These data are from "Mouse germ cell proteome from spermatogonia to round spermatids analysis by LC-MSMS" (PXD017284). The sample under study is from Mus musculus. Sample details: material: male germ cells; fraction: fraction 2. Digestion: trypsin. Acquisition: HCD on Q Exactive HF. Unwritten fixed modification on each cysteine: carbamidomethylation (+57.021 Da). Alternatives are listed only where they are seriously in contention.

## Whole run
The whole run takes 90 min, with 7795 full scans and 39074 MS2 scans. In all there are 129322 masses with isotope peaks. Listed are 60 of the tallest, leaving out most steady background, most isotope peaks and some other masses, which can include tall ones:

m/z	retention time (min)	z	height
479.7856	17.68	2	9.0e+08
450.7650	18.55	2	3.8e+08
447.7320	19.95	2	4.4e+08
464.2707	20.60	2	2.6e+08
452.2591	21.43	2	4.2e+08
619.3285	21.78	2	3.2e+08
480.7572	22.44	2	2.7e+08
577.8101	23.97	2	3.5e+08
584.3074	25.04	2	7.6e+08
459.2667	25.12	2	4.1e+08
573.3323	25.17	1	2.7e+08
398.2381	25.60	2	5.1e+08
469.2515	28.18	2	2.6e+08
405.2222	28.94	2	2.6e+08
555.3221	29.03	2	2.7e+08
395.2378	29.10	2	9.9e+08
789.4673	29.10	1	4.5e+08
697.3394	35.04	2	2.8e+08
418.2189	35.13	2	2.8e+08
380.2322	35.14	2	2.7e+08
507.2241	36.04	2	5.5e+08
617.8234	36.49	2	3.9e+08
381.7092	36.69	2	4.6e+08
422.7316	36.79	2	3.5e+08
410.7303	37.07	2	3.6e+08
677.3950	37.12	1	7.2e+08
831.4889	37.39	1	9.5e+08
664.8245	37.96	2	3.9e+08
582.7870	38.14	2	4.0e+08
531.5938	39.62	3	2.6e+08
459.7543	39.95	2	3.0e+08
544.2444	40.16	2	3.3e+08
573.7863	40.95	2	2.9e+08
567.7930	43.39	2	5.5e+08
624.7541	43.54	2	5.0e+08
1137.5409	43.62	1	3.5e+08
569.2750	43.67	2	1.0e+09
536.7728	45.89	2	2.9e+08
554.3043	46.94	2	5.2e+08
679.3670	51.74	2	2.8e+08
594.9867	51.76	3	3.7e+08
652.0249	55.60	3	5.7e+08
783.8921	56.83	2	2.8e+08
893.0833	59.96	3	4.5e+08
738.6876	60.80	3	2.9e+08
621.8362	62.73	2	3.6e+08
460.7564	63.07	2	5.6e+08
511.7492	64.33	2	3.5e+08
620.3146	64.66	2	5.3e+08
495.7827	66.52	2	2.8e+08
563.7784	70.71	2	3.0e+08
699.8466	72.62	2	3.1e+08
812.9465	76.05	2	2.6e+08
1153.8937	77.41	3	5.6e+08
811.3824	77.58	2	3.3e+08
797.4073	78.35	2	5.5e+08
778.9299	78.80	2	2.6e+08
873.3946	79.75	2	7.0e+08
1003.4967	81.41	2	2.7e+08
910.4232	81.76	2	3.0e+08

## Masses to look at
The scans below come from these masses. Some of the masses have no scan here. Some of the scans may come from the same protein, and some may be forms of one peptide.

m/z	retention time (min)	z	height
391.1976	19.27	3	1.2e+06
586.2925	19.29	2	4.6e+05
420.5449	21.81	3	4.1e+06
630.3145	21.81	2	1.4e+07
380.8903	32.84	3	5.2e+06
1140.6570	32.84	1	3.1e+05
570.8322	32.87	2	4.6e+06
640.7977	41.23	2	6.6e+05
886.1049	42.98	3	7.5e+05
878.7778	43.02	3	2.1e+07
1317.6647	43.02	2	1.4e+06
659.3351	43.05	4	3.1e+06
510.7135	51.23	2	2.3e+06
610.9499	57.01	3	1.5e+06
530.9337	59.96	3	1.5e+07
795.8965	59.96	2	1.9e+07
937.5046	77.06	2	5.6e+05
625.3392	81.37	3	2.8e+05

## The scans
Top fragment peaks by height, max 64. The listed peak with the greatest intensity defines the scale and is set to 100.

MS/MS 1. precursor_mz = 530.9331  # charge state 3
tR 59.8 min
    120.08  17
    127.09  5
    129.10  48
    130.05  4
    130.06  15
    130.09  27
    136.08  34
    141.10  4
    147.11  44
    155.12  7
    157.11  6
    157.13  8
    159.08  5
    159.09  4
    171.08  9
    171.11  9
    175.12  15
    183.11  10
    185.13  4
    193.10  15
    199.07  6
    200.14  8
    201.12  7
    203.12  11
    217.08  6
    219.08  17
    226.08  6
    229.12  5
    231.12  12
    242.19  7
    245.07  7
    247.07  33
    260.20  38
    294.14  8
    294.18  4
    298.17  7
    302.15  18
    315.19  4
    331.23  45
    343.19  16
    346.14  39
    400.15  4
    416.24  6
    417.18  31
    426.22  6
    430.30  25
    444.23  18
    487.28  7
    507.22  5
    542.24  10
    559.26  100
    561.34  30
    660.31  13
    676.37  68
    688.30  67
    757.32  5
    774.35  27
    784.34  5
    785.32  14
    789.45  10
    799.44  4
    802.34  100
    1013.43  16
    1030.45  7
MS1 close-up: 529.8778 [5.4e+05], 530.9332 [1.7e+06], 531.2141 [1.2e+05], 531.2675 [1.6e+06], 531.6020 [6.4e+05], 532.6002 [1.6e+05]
Sequences that fit:
- RWTDENIDMVALK | near certain
Source protein: Cytoplasmic dynein 1 heavy chain 1 (Dync1h1, Q9JHU4)
Peak identities:
- y(1) +K, 147.11
- y(2) +L, 260.20
- y(3) +A, 331.23
- y(4) +V, 430.30
- y(5) +M, 561.34
- y(6) +D, 676.37
- y(7) +I, 789.45
- b(2) +RW, 343.19
- b(3) +T, 444.23
- b(4) +D, 559.26
- b(5) +E, 688.30
- b(6) +N, 802.34
- b(8) +ID, 1030.45
- y(1)-H2O, 129.10
- y(1)-NH3, 130.09
- y(2)-H2O, 242.19
- b(3)-H2O, 426.22
- b(4)-NH3, 542.24
- b(6)-H2O, 784.34
- b(6)-NH3, 785.32
- b(8)-NH3, 1013.43
- b(8)-NH3++, 507.22
- a(2), 315.19
- a(3), 416.24
- a(5), 660.31
- a(6), 774.35
- int AL-CO, 157.13
- int VA, 171.11
- int AL, 185.13
- int TD-H2O, 199.07
- int ID-CO, 201.12
- int MV-CO, 203.12
- int TD, 217.08
- int DM-CO, 219.08
- int ID, 229.12
- int MV, 231.12
- int DE, 245.07
- int DM, 247.07
- int MVA, 302.15
- int DMV, 346.14
- int DMVA, 417.18
- immonium W, 159.09

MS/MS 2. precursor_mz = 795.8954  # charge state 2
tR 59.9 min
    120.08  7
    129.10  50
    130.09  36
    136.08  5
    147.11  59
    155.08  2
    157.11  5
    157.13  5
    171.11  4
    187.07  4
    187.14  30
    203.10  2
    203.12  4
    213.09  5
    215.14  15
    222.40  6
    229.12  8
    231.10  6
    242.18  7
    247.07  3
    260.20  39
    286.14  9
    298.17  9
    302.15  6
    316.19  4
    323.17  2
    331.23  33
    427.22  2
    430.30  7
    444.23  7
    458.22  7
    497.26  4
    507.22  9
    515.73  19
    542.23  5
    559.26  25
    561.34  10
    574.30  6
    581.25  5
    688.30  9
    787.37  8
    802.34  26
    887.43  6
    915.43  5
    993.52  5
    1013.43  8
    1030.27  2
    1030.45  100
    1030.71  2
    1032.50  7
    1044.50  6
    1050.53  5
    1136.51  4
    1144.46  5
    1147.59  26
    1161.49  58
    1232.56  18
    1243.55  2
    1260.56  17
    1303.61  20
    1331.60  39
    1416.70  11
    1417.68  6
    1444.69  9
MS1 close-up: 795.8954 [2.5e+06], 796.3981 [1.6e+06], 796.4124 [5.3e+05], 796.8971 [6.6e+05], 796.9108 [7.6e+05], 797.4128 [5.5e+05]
The same neutral mass as scan 1, in a different charge state and at about the same time. The peaks in common include that scan's b(5), b(6), b(8), y(1), y(2), y(3), y(4) and y(5).
Sequences that fit:
- RWTDENIDMVALK | near certain
Source protein: Cytoplasmic dynein 1 heavy chain 1 (Dync1h1, Q9JHU4)
Peak identities:
- y(1) +K, 147.11
- y(2) +L, 260.20
- y(3) +A, 331.23
- y(4) +V, 430.30
- y(5) +M, 561.34
- b(4), 559.26
- b(5) +E, 688.30
- b(6) +N, 802.34
- b(7) +I, 915.43
- b(7)++, 458.22
- b(8) +D, 1030.45
- b(8)++, 515.73
- b(9) +M, 1161.49
- b(9)++, 581.25
- b(10) +V, 1260.56
- b(11) +A, 1331.60
- b(12) +L, 1444.69
- y(1)-H2O, 129.10
- y(1)-NH3, 130.09
- y(2)-H2O, 242.18
- b(4)-NH3, 542.23
- b(8)-NH3, 1013.43
- b(8)-NH3++, 507.22
- b(9)-NH3, 1144.46
- a(7), 887.43
- a(10), 1232.56
- a(11), 1303.61
- a(12), 1416.70
- int VA, 171.11
- int ID, 229.12
- int DM, 247.07
- int MVA, 302.15

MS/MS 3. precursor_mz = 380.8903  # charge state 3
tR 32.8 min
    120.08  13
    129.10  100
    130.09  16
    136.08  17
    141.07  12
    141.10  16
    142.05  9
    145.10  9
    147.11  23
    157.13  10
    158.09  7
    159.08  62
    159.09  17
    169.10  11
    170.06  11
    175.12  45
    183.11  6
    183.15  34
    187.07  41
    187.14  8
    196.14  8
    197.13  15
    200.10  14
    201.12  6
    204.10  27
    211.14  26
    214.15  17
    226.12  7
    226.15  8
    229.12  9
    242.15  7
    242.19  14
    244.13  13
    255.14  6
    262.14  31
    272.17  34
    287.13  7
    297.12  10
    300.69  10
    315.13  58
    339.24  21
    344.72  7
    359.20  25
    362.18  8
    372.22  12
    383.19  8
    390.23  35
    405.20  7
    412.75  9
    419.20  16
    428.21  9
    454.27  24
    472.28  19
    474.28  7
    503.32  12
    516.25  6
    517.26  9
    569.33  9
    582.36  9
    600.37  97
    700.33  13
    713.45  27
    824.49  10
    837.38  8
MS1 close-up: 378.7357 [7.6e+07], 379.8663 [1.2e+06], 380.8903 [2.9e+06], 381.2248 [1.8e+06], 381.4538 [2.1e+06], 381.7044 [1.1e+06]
Sequences that fit:
- IN[Deamidated]AQLPLKDK | near certain
Source protein: Dephospho-CoA kinase domain-containing protein (Dcakd, Q8BHC4)
Peak identities:
- y(1) +K, 147.11
- y(2) +D, 262.14
- y(3) +K, 390.23
- y(4) +L, 503.32
- y(5) +P, 600.37
- y(5)++, 300.69
- y(6) +L, 713.45
- b(2) +IN[Deamidated], 229.12
- b(4) +AQ, 428.21
- y(1)-H2O, 129.10
- y(1)-NH3, 130.09
- y(2)-H2O, 244.13
- y(5)-H2O, 582.36
- y(7)-NH3, 824.49
- y(7)-NH3++, 412.75
- a(2), 201.12
- int N[Deamidated]AQ, 315.13
- int PLK, 339.24
- int PLKD, 454.27

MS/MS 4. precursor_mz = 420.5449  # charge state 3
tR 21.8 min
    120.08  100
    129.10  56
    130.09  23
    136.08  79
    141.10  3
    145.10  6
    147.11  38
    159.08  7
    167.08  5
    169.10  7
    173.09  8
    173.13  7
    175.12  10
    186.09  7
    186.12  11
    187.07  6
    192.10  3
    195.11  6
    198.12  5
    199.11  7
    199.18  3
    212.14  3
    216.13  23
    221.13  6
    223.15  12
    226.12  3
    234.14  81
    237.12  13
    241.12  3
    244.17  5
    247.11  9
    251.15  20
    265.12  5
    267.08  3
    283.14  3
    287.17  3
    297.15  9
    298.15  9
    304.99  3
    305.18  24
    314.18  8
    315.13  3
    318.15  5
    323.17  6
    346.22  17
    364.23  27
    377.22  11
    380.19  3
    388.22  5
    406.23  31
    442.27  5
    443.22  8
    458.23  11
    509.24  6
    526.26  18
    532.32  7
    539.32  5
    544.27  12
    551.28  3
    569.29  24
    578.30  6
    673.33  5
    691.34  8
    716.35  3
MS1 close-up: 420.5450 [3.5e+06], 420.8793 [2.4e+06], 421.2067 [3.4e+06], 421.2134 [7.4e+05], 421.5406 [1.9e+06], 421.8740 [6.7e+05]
Sequences that fit:
- KGQETFYTASK | near certain
Source protein: Thioredoxin reductase 3 (Txnrd3, Q99MD6)
Peak identities:
- y(1) +K, 147.11
- y(2) +S, 234.14
- y(3) +A, 305.18
- y(4) +T, 406.23
- y(5) +Y, 569.29
- y(6) +F, 716.35
- b(2) +KG, 186.12
- b(3) +Q, 314.18
- b(4) +E, 443.22
- b(5) +T, 544.27
- b(6) +F, 691.34
- y(1)-H2O, 129.10
- y(1)-NH3, 130.09
- y(2)-H2O, 216.13
- y(3)-H2O, 287.17
- y(4)-H2O, 388.22
- y(5)-H2O, 551.28
- b(2)-NH3, 169.10
- b(3)-NH3, 297.15
- b(5)-H2O, 526.26
- b(6)-H2O, 673.33
- int TA-CO, 145.10
- int AS, 159.08
- int TA, 173.09
- int GQ, 186.09
- int YT-CO, 237.12
- int YT-H2O, 247.11
- int YT, 265.12
- int GQE, 315.13
- immonium F, 120.08
- immonium Y, 136.08

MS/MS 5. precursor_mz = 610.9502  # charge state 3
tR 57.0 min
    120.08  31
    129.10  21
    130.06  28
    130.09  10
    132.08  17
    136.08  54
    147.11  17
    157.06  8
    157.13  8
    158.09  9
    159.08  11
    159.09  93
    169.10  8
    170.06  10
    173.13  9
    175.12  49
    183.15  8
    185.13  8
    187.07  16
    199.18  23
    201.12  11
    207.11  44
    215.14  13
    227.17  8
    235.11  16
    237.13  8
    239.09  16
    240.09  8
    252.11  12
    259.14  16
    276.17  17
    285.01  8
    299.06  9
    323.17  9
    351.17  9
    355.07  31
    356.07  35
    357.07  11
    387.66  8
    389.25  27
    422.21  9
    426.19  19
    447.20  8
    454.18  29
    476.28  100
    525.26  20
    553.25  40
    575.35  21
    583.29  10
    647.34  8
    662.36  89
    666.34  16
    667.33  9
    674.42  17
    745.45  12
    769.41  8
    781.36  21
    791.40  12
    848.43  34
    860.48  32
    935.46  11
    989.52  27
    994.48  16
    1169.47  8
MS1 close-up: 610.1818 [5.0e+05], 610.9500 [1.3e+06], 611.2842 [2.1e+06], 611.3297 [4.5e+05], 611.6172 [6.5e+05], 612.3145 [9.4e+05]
Sequences that fit:
- MANHVLDN[Deamidated]SGEWSLTR | near certain
Source protein: Dephospho-CoA kinase domain-containing protein (Dcakd, Q8BHC4)
Peak identities:
- y(1) +R, 175.12
- y(2) +T, 276.17
- y(3) +L, 389.25
- y(4) +S, 476.28
- y(5) +W, 662.36
- y(6) +E, 791.40
- y(7) +G, 848.43
- y(8) +S, 935.46
- b(4), 454.18
- b(5) +V, 553.25
- b(6) +L, 666.34
- b(7) +D, 781.36
- y(1)-NH3, 158.09
- y(2)-NH3, 259.14
- y(5)-NH3++, 323.17
- a(4), 426.19
- a(5), 525.26
- int GE-CO, 159.08
- int SL-CO, 173.13
- int GE, 187.07
- int SL, 201.12
- int LT, 215.14
- int HV, 237.13
- int NH, 252.11
- int NHV, 351.17
- int ANHV, 422.21
- immonium W, 159.09

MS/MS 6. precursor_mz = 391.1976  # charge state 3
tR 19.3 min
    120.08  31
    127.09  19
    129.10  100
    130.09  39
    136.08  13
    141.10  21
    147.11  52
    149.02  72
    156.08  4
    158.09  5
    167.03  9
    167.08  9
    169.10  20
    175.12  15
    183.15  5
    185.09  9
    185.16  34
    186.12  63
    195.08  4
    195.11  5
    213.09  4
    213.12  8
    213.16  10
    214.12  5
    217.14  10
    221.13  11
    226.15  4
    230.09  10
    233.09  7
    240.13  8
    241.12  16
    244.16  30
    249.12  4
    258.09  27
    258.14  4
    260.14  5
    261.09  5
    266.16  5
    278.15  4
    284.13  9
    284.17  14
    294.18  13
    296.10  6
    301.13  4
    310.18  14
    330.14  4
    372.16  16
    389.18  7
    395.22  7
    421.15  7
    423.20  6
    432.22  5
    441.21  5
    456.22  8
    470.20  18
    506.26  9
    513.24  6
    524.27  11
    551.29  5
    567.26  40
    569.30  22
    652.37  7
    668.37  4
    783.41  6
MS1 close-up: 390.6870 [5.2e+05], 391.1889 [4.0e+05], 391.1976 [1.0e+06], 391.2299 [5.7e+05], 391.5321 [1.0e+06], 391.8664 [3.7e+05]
Sequences that fit:
- KEMMKETFK | near certain
Source protein: Dephospho-CoA kinase domain-containing protein (Dcakd, Q8BHC4)
Peak identities:
- y(1) +K, 147.11
- y(2) +F, 294.18
- y(3) +T, 395.22
- y(4) +E, 524.27
- y(5) +K, 652.37
- y(6) +M, 783.41
- b(2) +KE, 258.14
- b(3) +M, 389.18
- b(8)++, 513.24
- y(1)-H2O, 129.10
- y(1)-NH3, 130.09
- y(4)-H2O, 506.26
- b(2)-H2O, 240.13
- b(2)-NH3, 241.12
- b(3)-NH3, 372.16
- immonium F, 120.08

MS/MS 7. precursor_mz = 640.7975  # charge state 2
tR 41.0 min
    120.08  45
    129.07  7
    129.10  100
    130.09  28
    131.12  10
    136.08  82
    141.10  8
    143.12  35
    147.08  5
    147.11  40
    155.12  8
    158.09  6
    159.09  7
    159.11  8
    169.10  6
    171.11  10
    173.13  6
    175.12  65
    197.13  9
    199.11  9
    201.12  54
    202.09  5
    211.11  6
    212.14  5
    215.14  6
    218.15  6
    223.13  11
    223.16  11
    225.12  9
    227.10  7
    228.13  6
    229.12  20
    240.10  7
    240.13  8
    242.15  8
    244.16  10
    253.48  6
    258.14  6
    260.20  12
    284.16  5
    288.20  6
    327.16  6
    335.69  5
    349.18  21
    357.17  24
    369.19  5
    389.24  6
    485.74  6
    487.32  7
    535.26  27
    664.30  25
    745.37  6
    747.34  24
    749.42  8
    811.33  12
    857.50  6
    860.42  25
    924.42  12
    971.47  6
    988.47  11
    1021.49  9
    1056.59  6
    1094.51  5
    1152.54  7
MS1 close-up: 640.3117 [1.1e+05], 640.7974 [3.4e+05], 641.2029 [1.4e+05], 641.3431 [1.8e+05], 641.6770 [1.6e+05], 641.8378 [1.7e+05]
Sequences that fit:
- VEQLM[Oxidation]EWSSR | near certain
Source protein: Dolichyl-diphosphooligosaccharide--protein glycosyltransferase subunit TUSC3 (Tusc3, Q8BTV1)
Peak identities:
- y(1) +R, 175.12
- y(3) +SS, 349.18
- y(4) +W, 535.26
- y(5) +E, 664.30
- y(6) +M[Oxidation], 811.33
- y(7) +L, 924.42
- b(2) +VE, 229.12
- b(3) +Q, 357.17
- y(1)-NH3, 158.09
- y(6)-CH4SO, 747.34
- y(7)-CH4SO, 860.42
- b(2)-H2O, 211.11
- a(2), 201.12
- immonium W, 159.09

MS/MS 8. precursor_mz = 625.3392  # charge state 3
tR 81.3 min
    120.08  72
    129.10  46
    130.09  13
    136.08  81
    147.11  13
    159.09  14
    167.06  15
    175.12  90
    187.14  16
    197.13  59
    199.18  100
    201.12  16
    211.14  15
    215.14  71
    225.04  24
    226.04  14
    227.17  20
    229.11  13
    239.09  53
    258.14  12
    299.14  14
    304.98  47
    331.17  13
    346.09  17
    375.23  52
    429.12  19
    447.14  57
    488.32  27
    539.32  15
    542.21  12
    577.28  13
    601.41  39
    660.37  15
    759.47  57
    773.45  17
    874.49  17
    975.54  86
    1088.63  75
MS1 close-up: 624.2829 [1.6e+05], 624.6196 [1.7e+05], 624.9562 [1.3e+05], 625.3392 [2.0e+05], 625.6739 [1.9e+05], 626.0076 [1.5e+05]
Sequences that fit:
- ILDDDTIITTLEN[Deamidated]LKR | very likely
Source protein: Cytoplasmic dynein 1 heavy chain 1 (Dync1h1, Q9JHU4)
Peak identities:
- y(1) +R, 175.12
- y(5), 660.37
- y(6) +L, 773.45
- y(7) +T, 874.49
- y(8) +T, 975.54
- y(9) +I, 1088.63
- b(2) +IL, 227.17
- a(2), 199.18
- int DDD, 346.09
- int DDDT, 447.14

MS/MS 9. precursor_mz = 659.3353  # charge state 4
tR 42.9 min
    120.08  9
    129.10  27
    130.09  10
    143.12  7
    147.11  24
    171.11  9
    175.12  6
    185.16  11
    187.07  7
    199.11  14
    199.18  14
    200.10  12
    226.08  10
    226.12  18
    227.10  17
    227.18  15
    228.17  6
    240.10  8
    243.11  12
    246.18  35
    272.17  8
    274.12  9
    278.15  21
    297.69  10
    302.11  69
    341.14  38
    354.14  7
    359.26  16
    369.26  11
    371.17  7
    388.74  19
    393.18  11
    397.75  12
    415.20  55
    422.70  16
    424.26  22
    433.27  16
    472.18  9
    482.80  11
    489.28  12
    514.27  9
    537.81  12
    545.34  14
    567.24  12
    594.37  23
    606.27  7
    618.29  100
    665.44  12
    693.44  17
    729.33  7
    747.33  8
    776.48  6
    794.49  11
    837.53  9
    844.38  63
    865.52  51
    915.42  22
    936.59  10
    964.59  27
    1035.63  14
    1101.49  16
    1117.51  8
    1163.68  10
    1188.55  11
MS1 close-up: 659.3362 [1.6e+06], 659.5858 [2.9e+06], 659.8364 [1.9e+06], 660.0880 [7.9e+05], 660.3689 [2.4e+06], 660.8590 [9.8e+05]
Sequences that fit:
- VLRPQVTAVAQQNQGEAPEPQDMK | near certain
Source protein: Cytoplasmic dynein 1 heavy chain 1 (Dync1h1, Q9JHU4)
Peak identities:
- y(1) +K, 147.11
- y(2) +M, 278.15
- y(3) +D, 393.18
- y(5) +PQ, 618.29
- y(6) +E, 747.33
- y(7) +P, 844.38
- y(7)++, 422.70
- y(8) +A, 915.42
- y(10) +GE, 1101.49
- b(3) +VLR, 369.26
- b(5) +PQ, 594.37
- b(5)++, 297.69
- b(6) +V, 693.44
- b(7) +T, 794.49
- b(7)++, 397.75
- b(8) +A, 865.52
- b(8)++, 433.27
- b(9) +V, 964.59
- b(9)++, 482.80
- b(10) +A, 1035.63
- b(11) +Q, 1163.68
- y(1)-H2O, 129.10
- y(1)-NH3, 130.09
- y(6)-H2O, 729.33
- y(11)-H2O++, 606.27
- b(7)-H2O, 776.48
- b(7)-H2O++, 388.74
- b(8)-H2O++, 424.26
- a(2), 185.16
- a(6), 665.44
- a(8), 837.53
- a(9), 936.59
- int AV-CO, 143.12
- int AV, 171.11
- int GE, 187.07
- int PE-CO, 199.11
- int AQ, 200.10
- int PQ, 226.12
- int PE, 227.10
- int QN, 243.11
- int PQD, 341.14
- int QQN, 371.17
- int PQDM, 472.18
- int PEPQD, 567.24

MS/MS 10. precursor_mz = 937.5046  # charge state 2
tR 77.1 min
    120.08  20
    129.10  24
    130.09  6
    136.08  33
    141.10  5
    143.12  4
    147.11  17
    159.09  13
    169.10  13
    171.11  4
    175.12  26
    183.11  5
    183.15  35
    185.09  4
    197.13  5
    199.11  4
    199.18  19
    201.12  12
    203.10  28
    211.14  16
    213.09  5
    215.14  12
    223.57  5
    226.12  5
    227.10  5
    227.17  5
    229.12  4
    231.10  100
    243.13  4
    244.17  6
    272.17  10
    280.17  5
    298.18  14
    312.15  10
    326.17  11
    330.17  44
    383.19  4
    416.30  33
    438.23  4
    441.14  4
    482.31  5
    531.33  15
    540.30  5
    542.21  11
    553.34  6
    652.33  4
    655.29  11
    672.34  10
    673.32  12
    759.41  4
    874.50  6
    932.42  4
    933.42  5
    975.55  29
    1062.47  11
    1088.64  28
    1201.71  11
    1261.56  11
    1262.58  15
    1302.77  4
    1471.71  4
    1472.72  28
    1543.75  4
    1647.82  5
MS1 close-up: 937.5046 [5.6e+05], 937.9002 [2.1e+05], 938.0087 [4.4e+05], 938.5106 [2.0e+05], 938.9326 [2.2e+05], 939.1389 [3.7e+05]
Same neutral mass as scan 8, in a different charge state, but 4 min earlier. The peaks in common include scan 8's b(2), y(1), y(7), y(8) and y(9).
Sequences that fit:
- ILDDDTIITTLEN[Deamidated]LKR | near certain
Source protein: Cytoplasmic dynein 1 heavy chain 1 (Dync1h1, Q9JHU4)
Peak identities:
- y(1) +R, 175.12
- y(3) +LK, 416.30
- y(4) +N[Deamidated], 531.33
- y(7) +TLE, 874.50
- y(8) +T, 975.55
- y(9) +I, 1088.64
- y(10) +I, 1201.71
- y(11) +T, 1302.77
- y(14) +DDD, 1647.82
- b(2) +IL, 227.17
- b(6)-H2O, 655.29
- a(2), 199.18
- int DTI-H2O, 312.15
- int DTI, 330.17

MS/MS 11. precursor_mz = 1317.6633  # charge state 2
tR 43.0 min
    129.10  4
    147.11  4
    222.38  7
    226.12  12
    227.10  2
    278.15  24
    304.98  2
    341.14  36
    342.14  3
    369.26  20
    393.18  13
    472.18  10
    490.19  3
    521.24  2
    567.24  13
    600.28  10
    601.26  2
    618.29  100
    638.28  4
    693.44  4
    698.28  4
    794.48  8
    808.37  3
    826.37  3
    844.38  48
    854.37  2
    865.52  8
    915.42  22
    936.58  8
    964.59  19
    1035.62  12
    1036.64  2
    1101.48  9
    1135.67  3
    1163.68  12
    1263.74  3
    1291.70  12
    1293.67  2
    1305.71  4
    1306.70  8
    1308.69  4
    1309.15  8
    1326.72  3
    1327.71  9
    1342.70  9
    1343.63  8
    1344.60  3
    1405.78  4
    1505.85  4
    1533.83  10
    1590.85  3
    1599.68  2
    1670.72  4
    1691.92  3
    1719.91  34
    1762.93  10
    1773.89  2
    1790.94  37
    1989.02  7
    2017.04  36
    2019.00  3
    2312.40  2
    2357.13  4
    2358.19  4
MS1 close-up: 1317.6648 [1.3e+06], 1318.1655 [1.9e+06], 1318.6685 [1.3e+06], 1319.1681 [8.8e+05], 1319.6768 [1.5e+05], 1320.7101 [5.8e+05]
Same neutral mass as scan 9, in a different charge state and at about the same time. The peaks in common include scan 9's b(11), y(1), y(2), y(3), y(5), y(7), y(8) and y(10).
Sequences that fit:
- VLRPQVTAVAQQNQGEAPEPQDMK | near certain
Source protein: Cytoplasmic dynein 1 heavy chain 1 (Dync1h1, Q9JHU4)
Peak identities:
- y(1) +K, 147.11
- y(2) +M, 278.15
- y(3) +D, 393.18
- y(4) +Q, 521.24
- y(5) +P, 618.29
- y(7) +PE, 844.38
- y(8) +A, 915.42
- y(10) +GE, 1101.48
- y(14), 1599.68
- y(15) +A, 1670.72
- b(3) +VLR, 369.26
- b(6) +PQV, 693.44
- b(7) +T, 794.48
- b(8) +A, 865.52
- b(9) +V, 964.59
- b(10) +A, 1035.62
- b(11) +Q, 1163.68
- b(13) +QN, 1405.78
- b(14) +Q, 1533.83
- b(15) +G, 1590.85
- b(16) +E, 1719.91
- b(17) +A, 1790.94
- b(19) +PE, 2017.04
- y(1)-H2O, 129.10
- y(5)-H2O, 600.28
- y(5)-NH3, 601.26
- y(7)-H2O, 826.37
- b(17)-NH3, 1773.89
- a(14), 1505.85
- a(16), 1691.92
- parent-NH3++, 1309.15
- int PQ, 226.12
- int PE, 227.10
- int PQD, 341.14
- int PQDM, 472.18
- int PEPQD, 567.24
- int PEPQDM, 698.28

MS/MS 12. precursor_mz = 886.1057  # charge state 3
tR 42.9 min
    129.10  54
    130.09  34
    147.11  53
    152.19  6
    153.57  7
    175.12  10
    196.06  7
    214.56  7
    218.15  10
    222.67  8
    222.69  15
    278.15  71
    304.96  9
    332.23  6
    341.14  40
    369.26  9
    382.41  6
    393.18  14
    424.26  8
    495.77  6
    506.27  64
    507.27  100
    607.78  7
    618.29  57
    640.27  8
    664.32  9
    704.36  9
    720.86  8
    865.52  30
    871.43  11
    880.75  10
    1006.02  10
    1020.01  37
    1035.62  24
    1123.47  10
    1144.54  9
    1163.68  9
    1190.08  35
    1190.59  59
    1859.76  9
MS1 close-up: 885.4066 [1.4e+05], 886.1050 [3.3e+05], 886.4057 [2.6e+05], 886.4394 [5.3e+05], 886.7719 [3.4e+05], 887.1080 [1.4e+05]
Sequences that fit:
- VLRPQVTAVAQQNQGEAPEPQDMK and a sodium ion in place of a proton (+21.982 Da), position not fixed by the fragments | toss-up
Source protein: Cytoplasmic dynein 1 heavy chain 1 (Dync1h1, Q9JHU4), if the peptide is right
Peak identities:
- y(1) +K, 147.11
- y(2) +M, 278.15
- y(3) +D, 393.18
- y(5) +PQ, 618.29
- y(10), 1123.47
- y(21)++, 1144.54
- b(3) +VLR, 369.26
- b(8), 865.52
- b(10) +VA, 1035.62
- b(11) +Q, 1163.68
- b(16)++, 871.43
- b(19)++ +APE, 1020.01
- b(22)++ +PQD, 1190.08
- y(1)-H2O, 129.10
- y(1)-NH3, 130.09
- b(8)-H2O++, 424.26
- int PQD, 341.14

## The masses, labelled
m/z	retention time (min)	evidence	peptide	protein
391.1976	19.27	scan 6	KEMMKETFK	Dcakd
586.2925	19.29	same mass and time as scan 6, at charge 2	KEMMKETFK	Dcakd
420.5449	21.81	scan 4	KGQETFYTASK	Txnrd3
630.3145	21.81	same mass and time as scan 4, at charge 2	KGQETFYTASK	Txnrd3
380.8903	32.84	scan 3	IN[Deamidated]AQLPLKDK	Dcakd
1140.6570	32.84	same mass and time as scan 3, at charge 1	IN[Deamidated]AQLPLKDK	Dcakd
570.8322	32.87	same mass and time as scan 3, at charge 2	IN[Deamidated]AQLPLKDK	Dcakd
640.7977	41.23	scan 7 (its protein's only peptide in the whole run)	VEQLM[Oxidation]EWSSR	Tusc3 (rests on one peptide)
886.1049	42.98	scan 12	VLRPQVTAVAQQNQGEAPEPQDMK, carrying a sodium ion in place of a proton (+21.982 Da) at an undetermined site (only a guess)	Dync1h1, if the peptide is right
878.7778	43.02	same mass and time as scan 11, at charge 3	VLRPQVTAVAQQNQGEAPEPQDMK	Dync1h1
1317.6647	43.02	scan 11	VLRPQVTAVAQQNQGEAPEPQDMK	Dync1h1
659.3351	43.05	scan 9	VLRPQVTAVAQQNQGEAPEPQDMK	Dync1h1
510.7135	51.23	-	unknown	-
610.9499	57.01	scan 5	MANHVLDN[Deamidated]SGEWSLTR	Dcakd
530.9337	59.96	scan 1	RWTDENIDMVALK	Dync1h1
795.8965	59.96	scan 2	RWTDENIDMVALK	Dync1h1
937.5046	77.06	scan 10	ILDDDTIITTLEN[Deamidated]LKR	Dync1h1
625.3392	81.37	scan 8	ILDDDTIITTLEN[Deamidated]LKR	Dync1h1

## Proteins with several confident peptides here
- Scans 1, 2, 8, 9, 10 and 11: 3 peptides of Cytoplasmic dynein 1 heavy chain 1 (Dync1h1, Q9JHU4). These scans cover residues 481-504, 2842-2854 and 3758-3773 of its 4644 residues. Scan 12 may belong here too.
- Scans 3, 5 and 6: 3 peptides of Dephospho-CoA kinase domain-containing protein (Dcakd, Q8BHC4). These scans cover residues 93-101, 159-168 and 171-186 of its 231 residues.